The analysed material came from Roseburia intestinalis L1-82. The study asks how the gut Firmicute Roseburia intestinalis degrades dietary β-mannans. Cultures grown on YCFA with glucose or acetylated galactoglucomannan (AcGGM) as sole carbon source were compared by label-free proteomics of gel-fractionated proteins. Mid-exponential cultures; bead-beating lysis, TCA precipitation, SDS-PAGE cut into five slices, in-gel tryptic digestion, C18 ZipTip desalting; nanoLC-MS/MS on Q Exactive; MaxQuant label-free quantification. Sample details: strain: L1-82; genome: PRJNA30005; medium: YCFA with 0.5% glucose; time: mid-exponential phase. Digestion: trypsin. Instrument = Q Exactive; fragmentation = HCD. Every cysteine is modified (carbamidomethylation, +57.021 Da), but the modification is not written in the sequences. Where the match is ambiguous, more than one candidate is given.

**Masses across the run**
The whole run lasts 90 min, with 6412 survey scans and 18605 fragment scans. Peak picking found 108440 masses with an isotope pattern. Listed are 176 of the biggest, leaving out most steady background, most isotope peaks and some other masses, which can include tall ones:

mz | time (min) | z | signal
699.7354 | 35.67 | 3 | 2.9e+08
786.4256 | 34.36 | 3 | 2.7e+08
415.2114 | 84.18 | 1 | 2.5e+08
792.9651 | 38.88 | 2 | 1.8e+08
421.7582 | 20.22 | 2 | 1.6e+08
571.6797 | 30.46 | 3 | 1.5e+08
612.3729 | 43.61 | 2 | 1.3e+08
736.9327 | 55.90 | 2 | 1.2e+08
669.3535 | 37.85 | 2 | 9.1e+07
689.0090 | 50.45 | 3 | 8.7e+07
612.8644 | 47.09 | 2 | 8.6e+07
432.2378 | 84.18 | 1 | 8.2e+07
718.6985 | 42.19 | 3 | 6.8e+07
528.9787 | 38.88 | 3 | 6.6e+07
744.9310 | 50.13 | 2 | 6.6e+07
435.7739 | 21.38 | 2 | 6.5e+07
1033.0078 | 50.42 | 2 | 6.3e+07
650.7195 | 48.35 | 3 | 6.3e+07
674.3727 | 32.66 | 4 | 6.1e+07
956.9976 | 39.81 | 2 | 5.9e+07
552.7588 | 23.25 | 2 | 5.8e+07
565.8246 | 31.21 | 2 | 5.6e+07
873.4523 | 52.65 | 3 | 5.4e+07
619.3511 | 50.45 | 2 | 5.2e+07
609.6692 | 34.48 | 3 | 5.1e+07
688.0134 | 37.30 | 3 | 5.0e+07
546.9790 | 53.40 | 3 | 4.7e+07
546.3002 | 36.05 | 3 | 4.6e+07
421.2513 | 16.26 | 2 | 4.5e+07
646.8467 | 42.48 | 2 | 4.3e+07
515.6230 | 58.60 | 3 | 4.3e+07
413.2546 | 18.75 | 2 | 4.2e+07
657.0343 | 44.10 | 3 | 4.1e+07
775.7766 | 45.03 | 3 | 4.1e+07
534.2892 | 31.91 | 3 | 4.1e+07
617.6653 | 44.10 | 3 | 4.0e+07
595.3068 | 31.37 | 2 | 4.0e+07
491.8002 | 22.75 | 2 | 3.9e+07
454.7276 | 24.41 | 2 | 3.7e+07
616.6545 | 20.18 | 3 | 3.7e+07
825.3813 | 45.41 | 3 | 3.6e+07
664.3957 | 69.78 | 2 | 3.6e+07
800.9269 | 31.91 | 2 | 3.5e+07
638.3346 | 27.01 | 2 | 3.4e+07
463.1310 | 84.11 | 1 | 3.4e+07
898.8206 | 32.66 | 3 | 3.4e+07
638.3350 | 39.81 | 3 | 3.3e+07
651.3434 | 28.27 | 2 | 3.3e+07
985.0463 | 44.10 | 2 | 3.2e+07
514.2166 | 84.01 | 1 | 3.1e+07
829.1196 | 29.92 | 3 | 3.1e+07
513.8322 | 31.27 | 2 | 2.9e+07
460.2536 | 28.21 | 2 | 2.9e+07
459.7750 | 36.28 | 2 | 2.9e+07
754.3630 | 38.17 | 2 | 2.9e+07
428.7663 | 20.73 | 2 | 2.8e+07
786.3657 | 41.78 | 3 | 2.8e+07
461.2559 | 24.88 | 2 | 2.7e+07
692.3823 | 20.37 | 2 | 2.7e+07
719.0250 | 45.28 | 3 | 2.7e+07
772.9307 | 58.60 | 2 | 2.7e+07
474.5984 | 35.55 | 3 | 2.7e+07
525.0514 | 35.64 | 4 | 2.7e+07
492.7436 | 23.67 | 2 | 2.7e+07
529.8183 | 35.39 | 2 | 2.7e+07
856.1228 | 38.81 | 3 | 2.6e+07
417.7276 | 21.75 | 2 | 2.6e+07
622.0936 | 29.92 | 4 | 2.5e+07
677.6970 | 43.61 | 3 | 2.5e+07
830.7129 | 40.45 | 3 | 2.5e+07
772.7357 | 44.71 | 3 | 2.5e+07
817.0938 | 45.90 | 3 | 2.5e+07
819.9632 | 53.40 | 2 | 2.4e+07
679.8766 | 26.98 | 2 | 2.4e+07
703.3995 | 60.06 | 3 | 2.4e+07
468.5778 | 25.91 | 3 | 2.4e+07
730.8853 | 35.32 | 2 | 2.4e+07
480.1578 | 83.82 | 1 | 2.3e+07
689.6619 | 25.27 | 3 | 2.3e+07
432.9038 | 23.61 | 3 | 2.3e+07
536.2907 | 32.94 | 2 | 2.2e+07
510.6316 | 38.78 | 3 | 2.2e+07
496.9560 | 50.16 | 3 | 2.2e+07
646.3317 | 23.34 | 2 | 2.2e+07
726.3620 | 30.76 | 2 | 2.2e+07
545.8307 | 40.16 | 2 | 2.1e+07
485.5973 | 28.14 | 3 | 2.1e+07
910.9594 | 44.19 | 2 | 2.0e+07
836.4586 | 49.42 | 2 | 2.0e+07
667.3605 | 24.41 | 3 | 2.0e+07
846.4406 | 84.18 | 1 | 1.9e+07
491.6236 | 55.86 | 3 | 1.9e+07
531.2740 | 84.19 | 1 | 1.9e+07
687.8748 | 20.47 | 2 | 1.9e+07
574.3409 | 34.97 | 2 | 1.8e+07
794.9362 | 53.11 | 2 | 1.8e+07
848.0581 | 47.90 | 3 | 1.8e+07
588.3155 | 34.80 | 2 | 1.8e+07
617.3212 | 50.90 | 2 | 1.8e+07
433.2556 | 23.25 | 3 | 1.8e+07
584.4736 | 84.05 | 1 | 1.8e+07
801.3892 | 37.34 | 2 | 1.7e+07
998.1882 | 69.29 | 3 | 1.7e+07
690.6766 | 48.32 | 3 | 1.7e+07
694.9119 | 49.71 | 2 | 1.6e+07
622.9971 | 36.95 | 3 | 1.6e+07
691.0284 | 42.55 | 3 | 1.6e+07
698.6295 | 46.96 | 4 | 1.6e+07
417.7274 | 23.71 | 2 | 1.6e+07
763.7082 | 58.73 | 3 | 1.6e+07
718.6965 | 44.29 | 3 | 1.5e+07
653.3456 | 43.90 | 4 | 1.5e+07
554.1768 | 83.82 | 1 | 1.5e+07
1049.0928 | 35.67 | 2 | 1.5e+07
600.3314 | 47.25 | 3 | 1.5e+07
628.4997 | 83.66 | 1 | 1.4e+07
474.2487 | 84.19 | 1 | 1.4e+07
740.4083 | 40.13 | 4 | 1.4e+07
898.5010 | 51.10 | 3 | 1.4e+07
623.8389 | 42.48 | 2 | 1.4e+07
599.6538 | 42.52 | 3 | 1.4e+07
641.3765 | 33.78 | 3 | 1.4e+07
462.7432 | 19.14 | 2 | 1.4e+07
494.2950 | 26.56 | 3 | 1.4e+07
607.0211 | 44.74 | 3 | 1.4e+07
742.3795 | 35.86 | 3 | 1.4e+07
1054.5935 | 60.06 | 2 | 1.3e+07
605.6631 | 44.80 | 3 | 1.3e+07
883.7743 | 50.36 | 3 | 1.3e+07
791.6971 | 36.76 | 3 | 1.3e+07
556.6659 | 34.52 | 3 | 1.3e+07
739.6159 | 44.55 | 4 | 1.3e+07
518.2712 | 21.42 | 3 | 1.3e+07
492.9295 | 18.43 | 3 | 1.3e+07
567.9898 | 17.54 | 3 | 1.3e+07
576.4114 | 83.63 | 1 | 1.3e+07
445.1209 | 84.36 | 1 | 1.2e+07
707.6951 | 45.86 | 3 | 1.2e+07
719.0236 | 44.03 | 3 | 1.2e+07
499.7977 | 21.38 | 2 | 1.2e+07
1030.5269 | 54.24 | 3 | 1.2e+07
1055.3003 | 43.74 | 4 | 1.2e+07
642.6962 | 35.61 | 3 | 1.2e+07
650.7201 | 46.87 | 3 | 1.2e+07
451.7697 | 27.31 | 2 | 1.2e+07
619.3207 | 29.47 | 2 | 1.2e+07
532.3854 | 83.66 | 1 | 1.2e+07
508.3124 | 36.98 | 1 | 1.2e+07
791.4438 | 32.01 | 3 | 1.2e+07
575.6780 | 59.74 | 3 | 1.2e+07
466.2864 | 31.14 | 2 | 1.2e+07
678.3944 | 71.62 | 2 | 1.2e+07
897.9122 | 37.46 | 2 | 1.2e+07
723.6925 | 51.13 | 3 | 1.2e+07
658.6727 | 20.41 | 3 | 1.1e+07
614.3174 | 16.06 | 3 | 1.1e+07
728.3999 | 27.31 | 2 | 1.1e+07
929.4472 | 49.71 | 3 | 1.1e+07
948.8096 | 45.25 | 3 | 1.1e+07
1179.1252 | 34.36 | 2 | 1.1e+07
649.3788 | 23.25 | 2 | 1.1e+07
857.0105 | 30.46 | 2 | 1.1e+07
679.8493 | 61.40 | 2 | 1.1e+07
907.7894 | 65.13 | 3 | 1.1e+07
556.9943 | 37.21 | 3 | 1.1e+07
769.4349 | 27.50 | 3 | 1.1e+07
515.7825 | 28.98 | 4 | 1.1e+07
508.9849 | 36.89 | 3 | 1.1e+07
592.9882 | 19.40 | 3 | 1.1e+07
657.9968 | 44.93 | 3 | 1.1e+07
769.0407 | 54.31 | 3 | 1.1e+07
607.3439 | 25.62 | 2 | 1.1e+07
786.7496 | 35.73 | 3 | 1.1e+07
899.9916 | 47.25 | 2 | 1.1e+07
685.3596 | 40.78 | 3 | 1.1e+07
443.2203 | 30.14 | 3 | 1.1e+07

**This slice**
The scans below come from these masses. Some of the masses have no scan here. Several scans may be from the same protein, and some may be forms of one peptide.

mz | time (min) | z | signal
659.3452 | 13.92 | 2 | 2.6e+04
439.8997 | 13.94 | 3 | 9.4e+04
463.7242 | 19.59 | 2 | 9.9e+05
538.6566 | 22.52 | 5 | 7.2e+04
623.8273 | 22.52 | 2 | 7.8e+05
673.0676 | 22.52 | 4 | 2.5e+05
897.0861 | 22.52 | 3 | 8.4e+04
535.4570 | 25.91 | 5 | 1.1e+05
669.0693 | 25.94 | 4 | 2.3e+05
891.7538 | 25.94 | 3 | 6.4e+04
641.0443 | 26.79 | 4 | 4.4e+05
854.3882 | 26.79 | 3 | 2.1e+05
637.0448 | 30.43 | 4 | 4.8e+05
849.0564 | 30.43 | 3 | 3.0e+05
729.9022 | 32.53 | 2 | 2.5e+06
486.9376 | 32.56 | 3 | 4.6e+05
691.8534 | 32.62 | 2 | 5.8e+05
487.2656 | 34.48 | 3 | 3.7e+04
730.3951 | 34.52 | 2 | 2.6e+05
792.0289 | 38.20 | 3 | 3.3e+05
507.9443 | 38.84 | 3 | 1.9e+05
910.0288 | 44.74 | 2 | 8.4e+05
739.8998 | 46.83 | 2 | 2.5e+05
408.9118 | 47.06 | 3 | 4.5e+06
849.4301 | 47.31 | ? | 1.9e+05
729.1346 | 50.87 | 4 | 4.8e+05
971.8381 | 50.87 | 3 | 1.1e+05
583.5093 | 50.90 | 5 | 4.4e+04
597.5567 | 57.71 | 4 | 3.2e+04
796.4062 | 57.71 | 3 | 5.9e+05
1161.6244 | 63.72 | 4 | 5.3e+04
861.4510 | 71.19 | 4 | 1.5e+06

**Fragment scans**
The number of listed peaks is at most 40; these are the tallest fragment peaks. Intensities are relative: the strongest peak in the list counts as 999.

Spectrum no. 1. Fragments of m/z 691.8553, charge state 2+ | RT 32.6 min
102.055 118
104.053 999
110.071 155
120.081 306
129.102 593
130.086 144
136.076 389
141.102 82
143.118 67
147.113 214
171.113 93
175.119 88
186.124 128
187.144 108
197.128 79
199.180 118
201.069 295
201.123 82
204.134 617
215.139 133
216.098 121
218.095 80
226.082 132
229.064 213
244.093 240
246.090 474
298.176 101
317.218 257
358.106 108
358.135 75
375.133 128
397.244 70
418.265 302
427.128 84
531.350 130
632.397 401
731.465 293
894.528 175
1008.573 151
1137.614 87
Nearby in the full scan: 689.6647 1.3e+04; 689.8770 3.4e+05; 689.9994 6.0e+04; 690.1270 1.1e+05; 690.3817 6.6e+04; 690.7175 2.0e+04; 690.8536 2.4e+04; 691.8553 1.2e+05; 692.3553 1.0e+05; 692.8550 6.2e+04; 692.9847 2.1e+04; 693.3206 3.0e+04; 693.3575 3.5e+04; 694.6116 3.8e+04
Sequence: MNENYVTLTIGK (99%)
Fragment ions: 102.055 immonium E; 104.053 immonium M; 129.102 y_1-H2O; 130.086 y_1-NH3; 136.076 immonium Y; 143.118 IG-CO internal; 147.113 y_1; 171.113 IG internal; 186.124 y_2-H2O; 187.144 TL-CO internal; 197.128 TL-H2O internal; 201.123 VT internal; 204.134 y_2; 215.139 TL internal; 216.098 NE-CO internal; 218.095 a_2; 226.082 NE-H2O internal; 229.064 b_2-NH3; 244.093 NE internal; 246.090 b_2; 317.218 y_3; 358.106 b_3-NH3; 358.135 NEN internal; 375.133 b_3; 418.265 y_4; 531.350 y_5; 632.397 y_6; 731.465 y_7; 894.528 y_8; 1008.573 y_9; 1137.614 y_10

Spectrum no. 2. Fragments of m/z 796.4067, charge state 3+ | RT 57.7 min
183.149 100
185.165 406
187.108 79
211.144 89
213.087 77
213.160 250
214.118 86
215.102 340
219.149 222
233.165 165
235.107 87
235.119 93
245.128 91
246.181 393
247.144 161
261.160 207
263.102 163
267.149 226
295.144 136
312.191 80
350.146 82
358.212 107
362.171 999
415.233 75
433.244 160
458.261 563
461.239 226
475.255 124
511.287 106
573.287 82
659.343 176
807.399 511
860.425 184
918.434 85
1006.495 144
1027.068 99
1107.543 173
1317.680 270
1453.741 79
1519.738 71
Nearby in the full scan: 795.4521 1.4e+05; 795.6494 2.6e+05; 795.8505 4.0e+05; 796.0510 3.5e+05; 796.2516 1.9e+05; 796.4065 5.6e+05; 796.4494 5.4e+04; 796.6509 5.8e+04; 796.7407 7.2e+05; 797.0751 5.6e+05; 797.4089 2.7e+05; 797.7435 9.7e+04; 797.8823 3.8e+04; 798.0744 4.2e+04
Sequence: VDFVIFFSDPLTAQPHDPDVK (99%)
Fragment ions: 183.149 PL-CO internal; 185.165 VI-CO internal; 187.108 a_2; 211.144 PL internal; 213.087 DP internal; 213.160 VI internal; 215.102 b_2; 219.149 FV-CO internal; 233.165 IF-CO internal; 235.107 FS internal; 235.119 PH internal; 246.181 y_2; 247.144 FV internal; 261.160 IF internal; 263.102 DF internal; 267.149 FF-CO internal; 295.144 FF internal; 312.191 PLT internal; 350.146 PHD internal; 362.171 b_3; 433.244 a_4; 458.261 y_4; 461.239 b_4; 475.255 DFVI internal; 511.287 PLTAQ internal; 573.287 y_5; 659.343 y_12²⁺; 807.399 y_7; 918.434 y_8-NH3; 1006.495 y_9; 1107.543 y_10; 1317.680 y_12; 1519.738 y_14

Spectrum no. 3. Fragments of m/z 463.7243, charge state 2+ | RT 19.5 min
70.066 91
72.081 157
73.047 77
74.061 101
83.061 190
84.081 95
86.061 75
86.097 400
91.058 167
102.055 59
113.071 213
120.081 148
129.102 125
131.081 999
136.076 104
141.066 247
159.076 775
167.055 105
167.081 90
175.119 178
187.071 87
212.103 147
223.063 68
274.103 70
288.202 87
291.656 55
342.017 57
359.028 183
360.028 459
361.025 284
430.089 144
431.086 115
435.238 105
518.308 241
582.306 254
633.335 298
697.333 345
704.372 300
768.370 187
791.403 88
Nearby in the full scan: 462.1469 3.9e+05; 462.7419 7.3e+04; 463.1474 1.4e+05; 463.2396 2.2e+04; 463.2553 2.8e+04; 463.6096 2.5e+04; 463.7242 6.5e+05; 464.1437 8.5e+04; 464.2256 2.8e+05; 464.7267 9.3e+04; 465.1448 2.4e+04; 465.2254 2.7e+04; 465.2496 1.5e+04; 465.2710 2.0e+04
Sequence: ASADFM[+15.9949]IR (99%)
Fragment ions: 86.097 immonium L/I; 120.081 immonium F; 131.081 a_2; 141.066 b_2-H2O; 159.076 b_2; 175.119 y_1; 187.071 AD internal; 212.103 b_3-H2O; 274.103 SAD internal; 288.202 y_2; 291.656 y_4²⁺; 435.238 y_3; 518.308 y_4-CH4SO; 582.306 y_4; 633.335 y_5-CH4SO; 697.333 y_5; 704.372 y_6-CH4SO; 768.370 y_6; 791.403 y_7-CH4SO

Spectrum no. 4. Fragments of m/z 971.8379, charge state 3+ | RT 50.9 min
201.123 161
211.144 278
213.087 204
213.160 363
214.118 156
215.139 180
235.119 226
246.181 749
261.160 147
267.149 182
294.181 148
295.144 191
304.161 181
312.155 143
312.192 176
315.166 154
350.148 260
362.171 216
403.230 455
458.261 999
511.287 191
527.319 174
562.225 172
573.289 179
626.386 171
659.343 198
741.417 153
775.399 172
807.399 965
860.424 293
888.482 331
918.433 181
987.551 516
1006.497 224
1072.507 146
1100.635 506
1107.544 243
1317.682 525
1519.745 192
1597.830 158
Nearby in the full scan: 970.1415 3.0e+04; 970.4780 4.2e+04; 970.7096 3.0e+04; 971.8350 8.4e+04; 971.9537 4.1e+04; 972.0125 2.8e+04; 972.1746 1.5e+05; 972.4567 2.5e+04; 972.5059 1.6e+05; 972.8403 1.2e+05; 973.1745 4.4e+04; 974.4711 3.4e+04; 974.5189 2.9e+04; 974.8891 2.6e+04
Against scan 2, this peptide measures about 526.29 Da heavier. The peaks in common include that scan's y_4, y_5, y_7, y_9, y_10, y_12, y_12²⁺ and y_14. Shifted by that mass: scan 2's b_3 to 888.482 (b_8 here), b_4 to 987.551 (b_9 here).
Sequence: IVEGKVDFVIFFSDPLTAQPHDPDVK (99%)
Fragment ions: 211.144 PL internal; 213.087 DP internal; 213.160 b_2; 215.139 LT internal; 235.119 PH internal; 246.181 y_2; 261.160 IF internal; 267.149 FF-CO internal; 294.181 PLT-H2O internal; 295.144 FF internal; 312.155 PDV internal; 312.192 PLT internal; 315.166 EGK internal; 350.148 PHD internal; 362.171 VDF internal; 458.261 y_4; 511.287 PLTAQ internal; 527.319 b_5; 562.225 PHDPD internal; 573.289 y_5; 626.386 b_6; 659.343 y_12²⁺; 741.417 b_7; 807.399 y_7; 888.482 b_8; 918.433 y_8-NH3; 987.551 b_9; 1006.497 y_9; 1100.635 b_10; 1107.544 y_10; 1317.682 y_12; 1519.745 y_14

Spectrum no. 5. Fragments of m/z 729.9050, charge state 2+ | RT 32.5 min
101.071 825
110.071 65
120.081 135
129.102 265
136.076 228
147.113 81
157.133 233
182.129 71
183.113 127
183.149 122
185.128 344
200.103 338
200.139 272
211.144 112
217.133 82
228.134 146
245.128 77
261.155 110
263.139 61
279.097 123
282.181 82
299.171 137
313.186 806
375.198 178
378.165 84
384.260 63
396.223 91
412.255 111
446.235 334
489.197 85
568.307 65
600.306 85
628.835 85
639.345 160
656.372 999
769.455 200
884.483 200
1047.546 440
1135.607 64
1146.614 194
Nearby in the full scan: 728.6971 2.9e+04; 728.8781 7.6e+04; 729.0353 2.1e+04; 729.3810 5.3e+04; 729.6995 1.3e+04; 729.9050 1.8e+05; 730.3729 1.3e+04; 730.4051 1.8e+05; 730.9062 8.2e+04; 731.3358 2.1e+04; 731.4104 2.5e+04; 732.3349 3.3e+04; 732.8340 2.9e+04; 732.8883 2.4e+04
Sequence: IAQVYDIPIANNK (99%)
Fragment ions: 101.071 immonium Q; 129.102 y_1-H2O; 136.076 immonium Y; 147.113 y_1; 157.133 a_2; 183.149 IP-CO internal; 185.128 b_2; 200.103 AQ internal; 200.139 QV-CO internal; 211.144 IP internal; 228.134 QV internal; 261.155 y_2; 263.139 VY internal; 279.097 YD internal; 282.181 PIA internal; 299.171 AQV internal; 313.186 b_3; 375.198 y_3; 378.165 VYD internal; 384.260 a_4; 396.223 PIAN internal; 412.255 b_4; 446.235 y_4; 628.835 y_11-H2O²⁺; 639.345 y_6-NH3; 656.372 y_6; 769.455 y_7; 884.483 y_8; 1047.546 y_9; 1146.614 y_10

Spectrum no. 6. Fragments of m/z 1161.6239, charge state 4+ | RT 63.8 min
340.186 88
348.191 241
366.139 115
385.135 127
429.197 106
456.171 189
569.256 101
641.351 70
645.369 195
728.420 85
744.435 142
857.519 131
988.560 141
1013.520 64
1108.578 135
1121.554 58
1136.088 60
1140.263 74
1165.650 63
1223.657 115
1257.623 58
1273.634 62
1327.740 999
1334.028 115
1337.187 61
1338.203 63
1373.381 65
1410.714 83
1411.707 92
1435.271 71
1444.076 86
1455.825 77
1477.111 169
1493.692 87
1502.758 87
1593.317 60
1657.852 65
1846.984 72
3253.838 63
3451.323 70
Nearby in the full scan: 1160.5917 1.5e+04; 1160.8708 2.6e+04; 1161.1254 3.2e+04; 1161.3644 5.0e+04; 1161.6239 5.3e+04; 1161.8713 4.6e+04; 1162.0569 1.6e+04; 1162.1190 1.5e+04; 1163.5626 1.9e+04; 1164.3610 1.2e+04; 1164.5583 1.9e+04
Sequence: no peptide assigned

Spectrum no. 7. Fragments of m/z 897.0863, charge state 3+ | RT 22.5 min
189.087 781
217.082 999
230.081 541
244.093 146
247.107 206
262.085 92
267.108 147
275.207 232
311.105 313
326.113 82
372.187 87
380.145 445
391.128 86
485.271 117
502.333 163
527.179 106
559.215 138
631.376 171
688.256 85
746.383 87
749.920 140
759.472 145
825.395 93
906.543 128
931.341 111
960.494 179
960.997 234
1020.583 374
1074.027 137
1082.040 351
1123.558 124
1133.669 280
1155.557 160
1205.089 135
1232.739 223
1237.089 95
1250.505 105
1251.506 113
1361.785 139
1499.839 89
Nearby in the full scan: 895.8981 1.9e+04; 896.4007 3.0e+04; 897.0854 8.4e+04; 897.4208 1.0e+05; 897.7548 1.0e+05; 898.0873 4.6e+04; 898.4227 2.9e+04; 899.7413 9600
Sequence: SEYM[+15.9949]NEEYEHEVINFKENIKK (99%)
Fragment ions: 189.087 a_2; 217.082 b_2; 244.093 NE internal; 262.085 M[+15.9949]N internal; 267.108 EH internal; 275.207 y_2; 311.105 YM[+15.9949] internal; 372.187 KEN internal; 380.145 b_3; 391.128 M[+15.9949]NE internal; 485.271 KENI internal; 502.333 y_4; 527.179 b_4; 559.215 EYEH internal; 631.376 y_5; 749.920 y_12²⁺; 759.472 y_6; 906.543 y_7; 960.494 y_15²⁺; 960.997 y_15²⁺ 13C; 1020.583 y_8; 1082.040 y_17²⁺; 1123.558 y_18-CH4SO²⁺; 1133.669 y_9; 1155.557 y_18²⁺; 1205.089 y_19-CH4SO²⁺; 1232.739 y_10; 1237.089 y_19²⁺; 1361.785 y_11

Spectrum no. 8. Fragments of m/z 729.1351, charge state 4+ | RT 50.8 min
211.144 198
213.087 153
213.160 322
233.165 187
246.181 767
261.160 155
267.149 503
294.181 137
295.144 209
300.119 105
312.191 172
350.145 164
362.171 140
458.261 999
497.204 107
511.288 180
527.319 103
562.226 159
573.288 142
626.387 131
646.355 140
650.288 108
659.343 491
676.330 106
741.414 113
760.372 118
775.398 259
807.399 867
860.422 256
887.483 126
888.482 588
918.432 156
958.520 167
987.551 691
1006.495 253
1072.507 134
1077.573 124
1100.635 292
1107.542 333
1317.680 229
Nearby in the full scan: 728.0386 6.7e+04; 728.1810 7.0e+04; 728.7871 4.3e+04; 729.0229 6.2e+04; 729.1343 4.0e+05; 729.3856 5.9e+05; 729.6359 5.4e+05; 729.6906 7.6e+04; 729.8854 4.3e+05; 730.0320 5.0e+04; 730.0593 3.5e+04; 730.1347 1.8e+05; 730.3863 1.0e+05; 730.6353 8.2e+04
Same neutral mass as scan 4, in a different charge state and at about the same time. The peaks in common include that scan's y_2, y_4, y_5, y_7, y_9, y_10, y_12 and y_12²⁺.
Sequence: IVEGKVDFVIFFSDPLTAQPHDPDVK (99%)
Fragment ions: 211.144 PL internal; 213.087 DP internal; 213.160 b_2; 233.165 IF-CO internal; 246.181 y_2; 261.160 IF internal; 267.149 FF-CO internal; 294.181 PLT-H2O internal; 295.144 FF internal; 300.119 SDP internal; 312.191 PLT internal; 350.145 PHD internal; 362.171 VDF internal; 458.261 y_4; 497.204 FFSD internal; 511.288 PLTAQ internal; 527.319 b_5; 562.226 PHDPD internal; 573.288 y_5; 626.387 b_6; 659.343 y_12²⁺; 741.414 b_7; 760.372 y_14²⁺; 807.399 y_7; 888.482 b_8; 918.432 y_8-NH3; 987.551 b_9; 1006.495 y_9; 1100.635 b_10; 1107.542 y_10; 1317.680 y_12

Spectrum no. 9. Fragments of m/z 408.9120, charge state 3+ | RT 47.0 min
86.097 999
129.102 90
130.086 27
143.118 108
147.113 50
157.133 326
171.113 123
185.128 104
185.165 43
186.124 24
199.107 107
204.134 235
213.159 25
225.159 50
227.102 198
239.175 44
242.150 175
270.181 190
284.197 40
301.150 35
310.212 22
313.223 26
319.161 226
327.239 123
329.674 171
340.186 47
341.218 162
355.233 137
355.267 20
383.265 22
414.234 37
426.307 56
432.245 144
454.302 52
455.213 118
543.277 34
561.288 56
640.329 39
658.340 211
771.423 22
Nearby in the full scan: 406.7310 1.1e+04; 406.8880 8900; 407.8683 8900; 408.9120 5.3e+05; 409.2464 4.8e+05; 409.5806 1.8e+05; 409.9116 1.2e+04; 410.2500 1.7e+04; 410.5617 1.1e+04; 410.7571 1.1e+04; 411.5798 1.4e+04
Sequence: no confident match

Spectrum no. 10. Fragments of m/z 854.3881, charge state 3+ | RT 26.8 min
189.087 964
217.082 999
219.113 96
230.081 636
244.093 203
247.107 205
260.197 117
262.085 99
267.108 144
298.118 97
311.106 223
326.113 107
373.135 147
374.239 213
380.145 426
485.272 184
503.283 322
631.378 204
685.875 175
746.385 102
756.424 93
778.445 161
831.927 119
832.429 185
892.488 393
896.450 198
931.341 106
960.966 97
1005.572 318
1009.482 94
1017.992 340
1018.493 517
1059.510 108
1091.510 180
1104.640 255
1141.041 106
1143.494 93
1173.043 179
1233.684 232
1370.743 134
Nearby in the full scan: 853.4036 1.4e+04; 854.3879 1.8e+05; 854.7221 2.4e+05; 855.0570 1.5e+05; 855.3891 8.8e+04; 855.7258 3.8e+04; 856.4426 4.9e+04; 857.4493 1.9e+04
Relative to scan 7, the neutral mass is about 128.09 Da lighter. The peaks in common include that scan's b_2 and b_3. Shifted by that mass: that scan's y_4 to 374.239 (y_3 here), y_5 to 503.283 (y_4 here), y_6 to 631.378 (y_5 here), y_7 to 778.445 (y_6 here), y_8 to 892.488 (y_7 here).
Sequence: SEYM[+15.9949]NEEYEHEVINFKENIK (99%)
Fragment ions: 189.087 a_2; 217.082 b_2; 244.093 NE internal; 260.197 y_2; 262.085 M[+15.9949]N internal; 267.108 EH internal; 311.106 YM[+15.9949] internal; 373.135 NEE internal; 374.239 y_3; 380.145 b_3; 485.272 y_4-H2O; 503.283 y_4; 631.378 y_5; 685.875 y_11²⁺; 778.445 y_6; 831.927 y_13²⁺; 832.429 y_13²⁺ 13C; 892.488 y_7; 896.450 y_14²⁺; 960.966 y_15²⁺; 1005.572 y_8; 1009.482 y_16-NH3²⁺; 1017.992 y_16²⁺; 1018.493 y_16²⁺ 13C; 1059.510 y_17-CH4SO²⁺; 1091.510 y_17²⁺; 1104.640 y_9; 1141.041 y_18-CH4SO²⁺; 1173.043 y_18²⁺; 1233.684 y_10; 1370.743 y_11

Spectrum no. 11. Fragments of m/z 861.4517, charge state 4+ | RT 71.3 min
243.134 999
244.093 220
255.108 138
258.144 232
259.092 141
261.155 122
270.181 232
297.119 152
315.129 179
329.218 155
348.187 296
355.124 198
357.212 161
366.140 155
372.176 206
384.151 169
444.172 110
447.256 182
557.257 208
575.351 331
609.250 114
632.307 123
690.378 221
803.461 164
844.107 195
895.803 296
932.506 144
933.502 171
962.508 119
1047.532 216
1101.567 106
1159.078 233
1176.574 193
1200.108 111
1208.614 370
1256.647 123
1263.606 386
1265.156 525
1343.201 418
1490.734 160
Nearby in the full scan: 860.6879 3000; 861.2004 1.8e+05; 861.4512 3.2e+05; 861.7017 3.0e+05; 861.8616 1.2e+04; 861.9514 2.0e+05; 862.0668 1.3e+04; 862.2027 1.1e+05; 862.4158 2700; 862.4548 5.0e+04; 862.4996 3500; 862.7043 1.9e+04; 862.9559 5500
Sequence: unknown

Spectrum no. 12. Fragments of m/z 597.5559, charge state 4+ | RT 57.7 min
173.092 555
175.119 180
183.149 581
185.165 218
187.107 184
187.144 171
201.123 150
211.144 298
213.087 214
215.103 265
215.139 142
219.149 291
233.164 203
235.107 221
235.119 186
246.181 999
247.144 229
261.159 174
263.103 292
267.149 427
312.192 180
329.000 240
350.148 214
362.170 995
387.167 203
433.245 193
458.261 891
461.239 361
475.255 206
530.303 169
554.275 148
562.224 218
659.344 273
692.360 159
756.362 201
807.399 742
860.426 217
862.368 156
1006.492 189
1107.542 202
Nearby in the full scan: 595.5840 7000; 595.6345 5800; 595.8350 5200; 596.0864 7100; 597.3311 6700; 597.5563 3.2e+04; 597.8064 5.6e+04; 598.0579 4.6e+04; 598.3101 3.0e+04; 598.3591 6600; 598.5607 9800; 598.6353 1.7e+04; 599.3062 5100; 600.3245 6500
The same neutral mass as scan 2, in a different charge state and at about the same time. Shared peaks include scan 2's b_3, b_4, y_2, y_4, y_7, y_9, y_10 and y_12²⁺.
Sequence: VDFVIFFSDPLTAQPHDPDVK (90%)
Fragment ions: 173.092 TA internal; 183.149 PL-CO internal; 187.107 a_2; 187.144 LT-CO internal; 211.144 PL internal; 213.087 DP internal; 215.103 b_2; 215.139 LT internal; 219.149 FV-CO internal; 233.164 IF-CO internal; 235.107 FS internal; 235.119 PH internal; 246.181 y_2; 247.144 FV internal; 261.159 IF internal; 263.103 DF internal; 312.192 PLT internal; 350.148 PHD internal; 362.170 b_3; 433.245 a_4; 458.261 y_4; 461.239 b_4; 475.255 DFVI internal; 554.275 y_10²⁺; 562.224 PHDPD internal; 659.344 y_12²⁺; 807.399 y_7; 1006.492 y_9; 1107.542 y_10

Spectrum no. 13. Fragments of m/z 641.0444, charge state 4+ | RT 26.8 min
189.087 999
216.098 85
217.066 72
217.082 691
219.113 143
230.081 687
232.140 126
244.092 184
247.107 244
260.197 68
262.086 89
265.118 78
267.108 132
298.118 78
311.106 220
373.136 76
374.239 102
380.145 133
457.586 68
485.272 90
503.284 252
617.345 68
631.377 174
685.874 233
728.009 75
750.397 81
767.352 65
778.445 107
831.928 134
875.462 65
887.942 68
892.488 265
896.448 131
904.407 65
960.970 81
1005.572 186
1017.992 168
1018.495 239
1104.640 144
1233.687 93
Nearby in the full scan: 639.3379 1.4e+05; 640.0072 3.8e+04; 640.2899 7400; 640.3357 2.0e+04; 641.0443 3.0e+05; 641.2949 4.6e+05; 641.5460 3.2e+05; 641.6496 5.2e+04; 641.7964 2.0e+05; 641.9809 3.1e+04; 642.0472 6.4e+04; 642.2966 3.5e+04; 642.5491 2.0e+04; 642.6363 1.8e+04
Same neutral mass as scan 10, in a different charge state and at about the same time. Recurring here: scan 10's y_8, y_9, y_10, y_11²⁺, y_13²⁺, y_14²⁺, y_15²⁺ and y_16²⁺.
Sequence: SEYM[+15.9949]NEEYEHEVINFKENIK (99%)
Fragment ions: 189.087 a_2; 216.098 NE-CO internal; 217.082 b_2; 244.092 NE internal; 260.197 y_2; 262.086 M[+15.9949]N internal; 267.108 EH internal; 311.106 YM[+15.9949] internal; 373.136 NEE internal; 374.239 y_3; 380.145 b_3; 457.586 y_11³⁺; 485.272 y_4-H2O; 503.284 y_4; 617.345 y_10²⁺; 631.377 y_5; 685.874 y_11²⁺; 728.009 y_17³⁺; 750.397 y_12²⁺; 778.445 y_6; 831.928 y_13²⁺; 875.462 y_7-NH3; 887.942 y_14-NH3²⁺; 892.488 y_7; 896.448 y_14²⁺; 960.970 y_15²⁺; 1005.572 y_8; 1017.992 y_16²⁺; 1018.495 y_16²⁺ 13C; 1104.640 y_9; 1233.687 y_10

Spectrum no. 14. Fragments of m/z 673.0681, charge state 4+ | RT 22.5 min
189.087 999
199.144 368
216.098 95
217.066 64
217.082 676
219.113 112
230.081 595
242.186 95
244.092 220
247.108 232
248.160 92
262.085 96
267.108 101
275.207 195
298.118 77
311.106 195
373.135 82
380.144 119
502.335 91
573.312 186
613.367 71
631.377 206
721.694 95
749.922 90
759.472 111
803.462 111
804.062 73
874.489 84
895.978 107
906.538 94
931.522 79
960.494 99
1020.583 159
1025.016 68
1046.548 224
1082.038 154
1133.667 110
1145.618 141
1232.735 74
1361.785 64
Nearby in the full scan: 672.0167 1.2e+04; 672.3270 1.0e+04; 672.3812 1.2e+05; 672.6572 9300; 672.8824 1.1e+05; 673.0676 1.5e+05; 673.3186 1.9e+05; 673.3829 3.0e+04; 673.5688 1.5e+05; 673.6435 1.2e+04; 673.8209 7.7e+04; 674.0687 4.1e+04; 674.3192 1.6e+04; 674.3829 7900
The same neutral mass as scan 7, in a different charge state and at about the same time. Recurring here: that scan's y_7, y_8, y_9, y_10, y_11, y_12²⁺, y_15²⁺ and y_17²⁺.
Sequence: SEYM[+15.9949]NEEYEHEVINFKENIKK (99%)
Fragment ions: 189.087 a_2; 216.098 NE-CO internal; 217.082 b_2; 242.186 IK internal; 244.092 NE internal; 262.085 M[+15.9949]N internal; 267.108 EH internal; 275.207 y_2; 311.106 YM[+15.9949] internal; 373.135 NEE internal; 380.144 b_3; 502.335 y_4; 613.367 y_5-H2O; 631.377 y_5; 721.694 y_17³⁺; 749.922 y_12²⁺; 759.472 y_6; 895.978 y_14²⁺; 906.538 y_7; 960.494 y_15²⁺; 1020.583 y_8; 1025.016 y_16²⁺; 1082.038 y_17²⁺; 1133.667 y_9; 1232.735 y_10; 1361.785 y_11

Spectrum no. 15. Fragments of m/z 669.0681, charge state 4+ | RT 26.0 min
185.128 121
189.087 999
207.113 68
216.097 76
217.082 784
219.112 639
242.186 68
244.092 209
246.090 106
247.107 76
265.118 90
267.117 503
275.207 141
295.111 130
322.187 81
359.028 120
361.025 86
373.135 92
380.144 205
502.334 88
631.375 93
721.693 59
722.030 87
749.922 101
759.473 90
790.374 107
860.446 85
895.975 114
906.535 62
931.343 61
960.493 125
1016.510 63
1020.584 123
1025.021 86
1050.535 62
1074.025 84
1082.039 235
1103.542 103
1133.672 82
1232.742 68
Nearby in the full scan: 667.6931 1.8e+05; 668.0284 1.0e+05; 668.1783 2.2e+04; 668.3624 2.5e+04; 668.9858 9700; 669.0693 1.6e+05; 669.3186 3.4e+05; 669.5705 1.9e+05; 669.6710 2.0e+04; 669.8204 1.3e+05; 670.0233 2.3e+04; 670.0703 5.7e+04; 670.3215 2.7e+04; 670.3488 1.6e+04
Compared with scan 7, this peptide measures about 15.99 Da lighter. Shared peaks include that scan's y_6, y_7, y_8, y_9, y_10, y_12²⁺, y_15²⁺ and y_17²⁺.
Sequence: SEYMNEEYEHEVINFKENIKK (99%)
Fragment ions: 189.087 a_2; 216.097 NE-CO internal; 217.082 b_2; 242.186 IK internal; 244.092 NE internal; 246.090 MN internal; 267.117 YM-CO internal; 275.207 y_2; 295.111 YM internal; 373.135 NEE internal; 380.144 b_3; 502.334 y_4; 631.375 y_5; 721.693 y_17³⁺; 722.030 y_17³⁺ 13C; 749.922 y_12²⁺; 759.473 y_6; 895.975 y_14²⁺; 906.535 y_7; 960.493 y_15²⁺; 1016.510 y_16-NH3²⁺; 1020.584 y_8; 1025.021 y_16²⁺; 1082.039 y_17²⁺; 1133.672 y_9; 1232.742 y_10

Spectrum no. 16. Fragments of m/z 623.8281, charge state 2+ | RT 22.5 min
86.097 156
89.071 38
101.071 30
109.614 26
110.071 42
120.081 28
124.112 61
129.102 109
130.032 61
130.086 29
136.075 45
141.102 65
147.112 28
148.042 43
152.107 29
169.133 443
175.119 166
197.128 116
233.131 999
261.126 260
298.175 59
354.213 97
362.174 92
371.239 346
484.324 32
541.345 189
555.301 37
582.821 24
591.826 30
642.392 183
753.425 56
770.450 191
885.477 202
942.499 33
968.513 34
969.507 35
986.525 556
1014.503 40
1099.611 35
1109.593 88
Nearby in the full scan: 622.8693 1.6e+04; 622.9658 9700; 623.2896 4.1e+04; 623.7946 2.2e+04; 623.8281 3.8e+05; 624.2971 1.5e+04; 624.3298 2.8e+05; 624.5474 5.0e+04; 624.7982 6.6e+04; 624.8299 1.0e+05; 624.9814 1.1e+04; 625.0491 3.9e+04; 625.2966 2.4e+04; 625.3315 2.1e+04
Sequence: M[+15.9949]ITDQTGLPVR (99%)
Fragment ions: 86.097 immonium L/I; 101.071 immonium Q; 175.119 y_1; 197.128 b_2-CH4SO; 233.131 a_2; 261.126 b_2; 298.175 b_3-CH4SO; 354.213 y_3-NH3; 362.174 b_3; 371.239 y_3; 484.324 y_4; 541.345 y_5; 591.826 parent-CH4SO²⁺; 642.392 y_6; 753.425 y_7-NH3; 770.450 y_7; 885.477 y_8; 968.513 y_9-H2O; 969.507 y_9-NH3; 986.525 y_9; 1099.611 y_10

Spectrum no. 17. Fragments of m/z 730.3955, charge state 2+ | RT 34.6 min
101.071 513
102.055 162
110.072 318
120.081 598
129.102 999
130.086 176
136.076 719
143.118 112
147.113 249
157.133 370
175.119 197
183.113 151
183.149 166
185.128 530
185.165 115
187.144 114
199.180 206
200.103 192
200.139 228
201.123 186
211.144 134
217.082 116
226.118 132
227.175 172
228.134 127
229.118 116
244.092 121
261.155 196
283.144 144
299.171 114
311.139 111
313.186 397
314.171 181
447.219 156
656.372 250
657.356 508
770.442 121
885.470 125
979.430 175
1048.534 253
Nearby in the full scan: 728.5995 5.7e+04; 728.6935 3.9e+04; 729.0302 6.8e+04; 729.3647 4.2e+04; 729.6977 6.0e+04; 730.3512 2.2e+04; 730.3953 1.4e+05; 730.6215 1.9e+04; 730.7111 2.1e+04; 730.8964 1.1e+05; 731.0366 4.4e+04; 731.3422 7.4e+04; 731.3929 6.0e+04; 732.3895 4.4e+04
Against scan 5, the neutral mass is about 0.98 Da heavier. Shared peaks include scan 5's b_2, b_3, y_1 and y_2. Moved by the same mass: that scan's y_4 to 447.219, y_6 to 657.356, y_7 to 770.442, y_8 to 885.470, y_9 to 1048.534.
Sequence: IAQVYDIPIAN[+0.9840]NK (90%) / IAQVYDIPIANN[+0.9840]K (10%)
Too few site-determining ions to place the modification firmly.
Fragment ions, taking the likeliest candidate: 101.071 immonium Q; 129.102 y_1-H2O; 130.086 y_1-NH3; 136.076 immonium Y; 147.113 y_1; 157.133 a_2; 185.128 b_2; 261.155 y_2; 299.171 AQV internal; 313.186 b_3; 447.219 y_4; 657.356 y_6; 770.442 y_7; 885.470 y_8; 1048.534 y_9

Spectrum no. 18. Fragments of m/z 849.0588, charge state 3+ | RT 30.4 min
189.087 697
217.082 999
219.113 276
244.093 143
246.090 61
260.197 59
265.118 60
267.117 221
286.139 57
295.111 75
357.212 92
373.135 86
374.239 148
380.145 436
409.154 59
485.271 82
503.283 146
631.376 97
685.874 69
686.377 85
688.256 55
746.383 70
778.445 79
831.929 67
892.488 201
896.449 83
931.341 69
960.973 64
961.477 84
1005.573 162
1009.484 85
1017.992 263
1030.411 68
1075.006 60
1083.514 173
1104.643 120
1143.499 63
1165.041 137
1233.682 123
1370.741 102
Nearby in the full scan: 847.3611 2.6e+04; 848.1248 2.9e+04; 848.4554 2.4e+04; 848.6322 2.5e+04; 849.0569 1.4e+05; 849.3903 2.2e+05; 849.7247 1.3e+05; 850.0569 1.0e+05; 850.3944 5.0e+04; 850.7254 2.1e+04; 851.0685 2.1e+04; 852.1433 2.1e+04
Against scan 10, this peptide measures about 15.99 Da lighter. Shared peaks include scan 10's y_9, y_10, y_11, y_11²⁺, y_13²⁺, y_14²⁺, y_15²⁺ and y_16²⁺. Moved by the same mass, divided by the ion's charge: scan 10's y_17²⁺ to 1083.514, y_18²⁺ to 1165.041.
Sequence: SEYMNEEYEHEVINFKENIK (99%)
Fragment ions: 189.087 a_2; 217.082 b_2; 244.093 NE internal; 246.090 MN internal; 260.197 y_2; 267.117 YM-CO internal; 295.111 YM internal; 357.212 y_3-NH3; 373.135 NEE internal; 374.239 y_3; 380.145 b_3; 409.154 YMN internal; 485.271 y_4-H2O; 503.283 y_4; 631.376 y_5; 685.874 y_11²⁺; 686.377 y_11²⁺ 13C; 778.445 y_6; 831.929 y_13²⁺; 892.488 y_7; 896.449 y_14²⁺; 960.973 y_15²⁺; 961.477 y_15²⁺ 13C; 1005.573 y_8; 1009.484 y_16-NH3²⁺; 1017.992 y_16²⁺; 1075.006 y_17-NH3²⁺; 1083.514 y_17²⁺; 1104.643 y_9; 1165.041 y_18²⁺; 1233.682 y_10; 1370.741 y_11

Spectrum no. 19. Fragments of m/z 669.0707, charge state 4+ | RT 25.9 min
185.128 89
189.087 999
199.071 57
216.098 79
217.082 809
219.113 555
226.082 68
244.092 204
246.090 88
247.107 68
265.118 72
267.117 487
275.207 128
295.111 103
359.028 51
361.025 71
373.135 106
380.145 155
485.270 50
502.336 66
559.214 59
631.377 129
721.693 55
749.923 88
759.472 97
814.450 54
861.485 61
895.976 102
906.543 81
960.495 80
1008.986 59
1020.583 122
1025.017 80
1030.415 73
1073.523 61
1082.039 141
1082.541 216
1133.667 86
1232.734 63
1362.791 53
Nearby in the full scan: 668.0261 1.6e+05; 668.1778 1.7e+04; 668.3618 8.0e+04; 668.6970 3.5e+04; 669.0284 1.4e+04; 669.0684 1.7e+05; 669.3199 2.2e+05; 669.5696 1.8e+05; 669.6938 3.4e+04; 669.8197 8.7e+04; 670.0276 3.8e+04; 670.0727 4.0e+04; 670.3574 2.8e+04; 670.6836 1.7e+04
Same precursor as scan 15 and at about the same time. The peaks in common include that scan's y_9, y_10, y_12²⁺, y_14²⁺, y_15²⁺, y_16²⁺, y_17²⁺ and y_17³⁺.
Sequence: SEYMNEEYEHEVINFKENIKK (99%)
Fragment ions: 189.087 a_2; 199.071 b_2-H2O; 216.098 NE-CO internal; 217.082 b_2; 226.082 NE-H2O internal; 244.092 NE internal; 246.090 MN internal; 267.117 YM-CO internal; 275.207 y_2; 295.111 YM internal; 373.135 NEE internal; 380.145 b_3; 485.270 KENI internal; 502.336 y_4; 559.214 EYEH internal; 631.377 y_5; 721.693 y_17³⁺; 749.923 y_12²⁺; 759.472 y_6; 814.450 y_13²⁺; 895.976 y_14²⁺; 906.543 y_7; 960.495 y_15²⁺; 1020.583 y_8; 1025.017 y_16²⁺; 1073.523 y_17-NH3²⁺; 1082.039 y_17²⁺; 1082.541 y_17²⁺ 13C; 1133.667 y_9; 1232.734 y_10

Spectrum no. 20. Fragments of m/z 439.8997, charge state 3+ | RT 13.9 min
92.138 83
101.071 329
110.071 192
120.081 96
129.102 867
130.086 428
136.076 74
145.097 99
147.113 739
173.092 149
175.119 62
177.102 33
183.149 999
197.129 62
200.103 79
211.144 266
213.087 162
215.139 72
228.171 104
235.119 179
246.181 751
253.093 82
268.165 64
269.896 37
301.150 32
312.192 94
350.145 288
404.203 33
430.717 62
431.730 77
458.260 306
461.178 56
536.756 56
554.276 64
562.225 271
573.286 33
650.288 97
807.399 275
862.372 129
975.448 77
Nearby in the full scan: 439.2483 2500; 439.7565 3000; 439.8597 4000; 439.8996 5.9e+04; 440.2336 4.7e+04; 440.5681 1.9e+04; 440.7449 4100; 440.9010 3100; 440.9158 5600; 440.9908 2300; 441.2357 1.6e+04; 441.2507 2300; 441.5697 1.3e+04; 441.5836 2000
Against scan 12, this peptide measures about 1069.52 Da lighter. The peaks in common include that scan's y_2, y_4, y_7 and y_10²⁺.
Sequence: PLTAQPHDPDVK (99%)
Fragment ions: 101.071 immonium Q; 110.071 immonium H; 129.102 y_1-H2O; 130.086 y_1-NH3; 145.097 TA-CO internal; 147.113 y_1; 173.092 TA internal; 183.149 a_2; 197.129 LT-H2O internal; 200.103 AQ internal; 211.144 b_2; 213.087 DP internal; 215.139 LT internal; 228.171 y_2-H2O; 235.119 PH internal; 246.181 y_2; 253.093 HD internal; 301.150 TAQ internal; 312.192 b_3; 350.145 PHD internal; 404.203 y_7²⁺; 430.717 b_8²⁺; 458.260 y_4; 536.756 b_10²⁺; 554.276 y_10²⁺; 562.225 PHDPD internal; 573.286 y_5; 807.399 y_7

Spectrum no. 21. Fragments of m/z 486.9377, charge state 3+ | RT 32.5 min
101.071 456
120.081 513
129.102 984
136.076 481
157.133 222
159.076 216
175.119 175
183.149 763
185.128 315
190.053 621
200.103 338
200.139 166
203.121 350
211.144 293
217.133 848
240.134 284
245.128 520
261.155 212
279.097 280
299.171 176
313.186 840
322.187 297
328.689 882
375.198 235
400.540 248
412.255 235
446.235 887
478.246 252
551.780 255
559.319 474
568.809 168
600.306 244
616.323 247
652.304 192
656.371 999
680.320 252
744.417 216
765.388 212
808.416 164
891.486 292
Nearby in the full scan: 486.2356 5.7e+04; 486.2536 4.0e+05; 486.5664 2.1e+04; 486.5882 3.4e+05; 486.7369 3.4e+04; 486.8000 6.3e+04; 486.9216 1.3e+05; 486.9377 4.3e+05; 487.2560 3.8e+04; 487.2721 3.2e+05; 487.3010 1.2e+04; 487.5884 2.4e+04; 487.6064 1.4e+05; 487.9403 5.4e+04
Same neutral mass as scan 5, at another charge and at about the same time. Shared peaks include scan 5's b_2, b_3, b_4, y_2, y_3, y_4 and y_6.
Sequence: IAQVYDIPIANNK (99%)
Fragment ions: 101.071 immonium Q; 129.102 y_1-H2O; 136.076 immonium Y; 157.133 a_2; 185.128 b_2; 261.155 y_2; 299.171 AQV internal; 313.186 b_3; 328.689 y_6²⁺; 375.198 y_3; 412.255 b_4; 446.235 y_4; 559.319 y_5; 656.371 y_6

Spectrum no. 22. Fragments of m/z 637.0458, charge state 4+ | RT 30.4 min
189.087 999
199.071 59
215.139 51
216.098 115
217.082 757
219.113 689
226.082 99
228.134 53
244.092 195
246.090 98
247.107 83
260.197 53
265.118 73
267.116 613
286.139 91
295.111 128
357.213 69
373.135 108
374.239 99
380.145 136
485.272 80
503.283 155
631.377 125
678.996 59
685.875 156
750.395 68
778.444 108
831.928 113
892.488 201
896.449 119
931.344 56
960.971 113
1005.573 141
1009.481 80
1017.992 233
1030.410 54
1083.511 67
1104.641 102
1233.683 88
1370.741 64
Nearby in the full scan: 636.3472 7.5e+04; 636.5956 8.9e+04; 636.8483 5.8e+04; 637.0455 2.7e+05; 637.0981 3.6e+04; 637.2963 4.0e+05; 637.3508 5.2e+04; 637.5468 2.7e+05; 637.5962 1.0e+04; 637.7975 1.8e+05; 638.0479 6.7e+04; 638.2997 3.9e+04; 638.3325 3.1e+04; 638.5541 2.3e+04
The same neutral mass as scan 18, at another charge and at about the same time. Recurring here: scan 18's y_10, y_11, y_11²⁺, y_13²⁺, y_14²⁺, y_15²⁺, y_16²⁺ and y_17²⁺.
Sequence: SEYMNEEYEHEVINFKENIK (99%)
Fragment ions: 189.087 a_2; 199.071 b_2-H2O; 216.098 NE-CO internal; 217.082 b_2; 226.082 NE-H2O internal; 228.134 IN internal; 244.092 NE internal; 246.090 MN internal; 260.197 y_2; 267.116 YM-CO internal; 295.111 YM internal; 357.213 y_3-NH3; 373.135 NEE internal; 374.239 y_3; 380.145 b_3; 485.272 y_4-H2O; 503.283 y_4; 631.377 y_5; 678.996 y_16³⁺; 685.875 y_11²⁺; 750.395 y_12²⁺; 778.444 y_6; 831.928 y_13²⁺; 892.488 y_7; 896.449 y_14²⁺; 960.971 y_15²⁺; 1005.573 y_8; 1009.481 y_16-NH3²⁺; 1017.992 y_16²⁺; 1083.511 y_17²⁺; 1104.641 y_9; 1233.683 y_10; 1370.741 y_11

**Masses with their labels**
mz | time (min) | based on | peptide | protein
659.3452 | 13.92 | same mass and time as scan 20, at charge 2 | PLTAQPHDPDVK | mgsA
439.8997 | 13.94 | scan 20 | PLTAQPHDPDVK | mgsA
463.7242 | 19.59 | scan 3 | ASADFM[+15.9949]IR | mgsA
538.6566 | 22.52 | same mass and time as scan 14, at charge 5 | SEYM[+15.9949]NEEYEHEVINFKENIKK | mgsA
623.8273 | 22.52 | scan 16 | M[+15.9949]ITDQTGLPVR | mgsA
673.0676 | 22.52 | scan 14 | SEYM[+15.9949]NEEYEHEVINFKENIKK | mgsA
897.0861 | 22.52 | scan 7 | SEYM[+15.9949]NEEYEHEVINFKENIKK | mgsA
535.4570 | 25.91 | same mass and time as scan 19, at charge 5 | SEYMNEEYEHEVINFKENIKK | mgsA
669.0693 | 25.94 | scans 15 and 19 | SEYMNEEYEHEVINFKENIKK | mgsA
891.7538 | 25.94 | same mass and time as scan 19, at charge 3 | SEYMNEEYEHEVINFKENIKK | mgsA
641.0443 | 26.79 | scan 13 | SEYM[+15.9949]NEEYEHEVINFKENIK | mgsA
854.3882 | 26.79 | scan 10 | SEYM[+15.9949]NEEYEHEVINFKENIK | mgsA
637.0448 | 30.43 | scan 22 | SEYMNEEYEHEVINFKENIK | mgsA
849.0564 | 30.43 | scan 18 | SEYMNEEYEHEVINFKENIK | mgsA
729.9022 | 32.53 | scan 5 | IAQVYDIPIANNK | mgsA
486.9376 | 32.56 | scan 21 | IAQVYDIPIANNK | mgsA
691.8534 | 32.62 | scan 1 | MNENYVTLTIGK | mgsA
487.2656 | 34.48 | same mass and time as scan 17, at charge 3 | IAQVYDIPIAN[+0.9840]NK (site uncertain) | mgsA
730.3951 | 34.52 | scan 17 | IAQVYDIPIAN[+0.9840]NK (site uncertain) | mgsA
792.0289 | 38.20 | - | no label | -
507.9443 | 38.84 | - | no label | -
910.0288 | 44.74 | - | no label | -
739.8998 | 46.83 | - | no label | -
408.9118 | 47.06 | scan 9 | no label | -
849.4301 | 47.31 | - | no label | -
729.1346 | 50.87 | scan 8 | IVEGKVDFVIFFSDPLTAQPHDPDVK | mgsA
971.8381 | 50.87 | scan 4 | IVEGKVDFVIFFSDPLTAQPHDPDVK | mgsA
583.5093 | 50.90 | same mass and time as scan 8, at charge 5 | IVEGKVDFVIFFSDPLTAQPHDPDVK | mgsA
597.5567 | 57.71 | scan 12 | VDFVIFFSDPLTAQPHDPDVK | mgsA
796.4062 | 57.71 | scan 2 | VDFVIFFSDPLTAQPHDPDVK | mgsA
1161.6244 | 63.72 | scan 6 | no label | -
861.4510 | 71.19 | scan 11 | no label | -

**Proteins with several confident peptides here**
- Scans 1, 2, 3, 4, 5, 7, 8, 10, 12, 13, 14, 15, 16, 17, 18, 19, 20, 21 and 22: 9 peptides of Methylglyoxal synthase (mgsA, C7G800). These scans cover residues 4-15, 56-66, 83-108 and 113-154 of its 159 residues.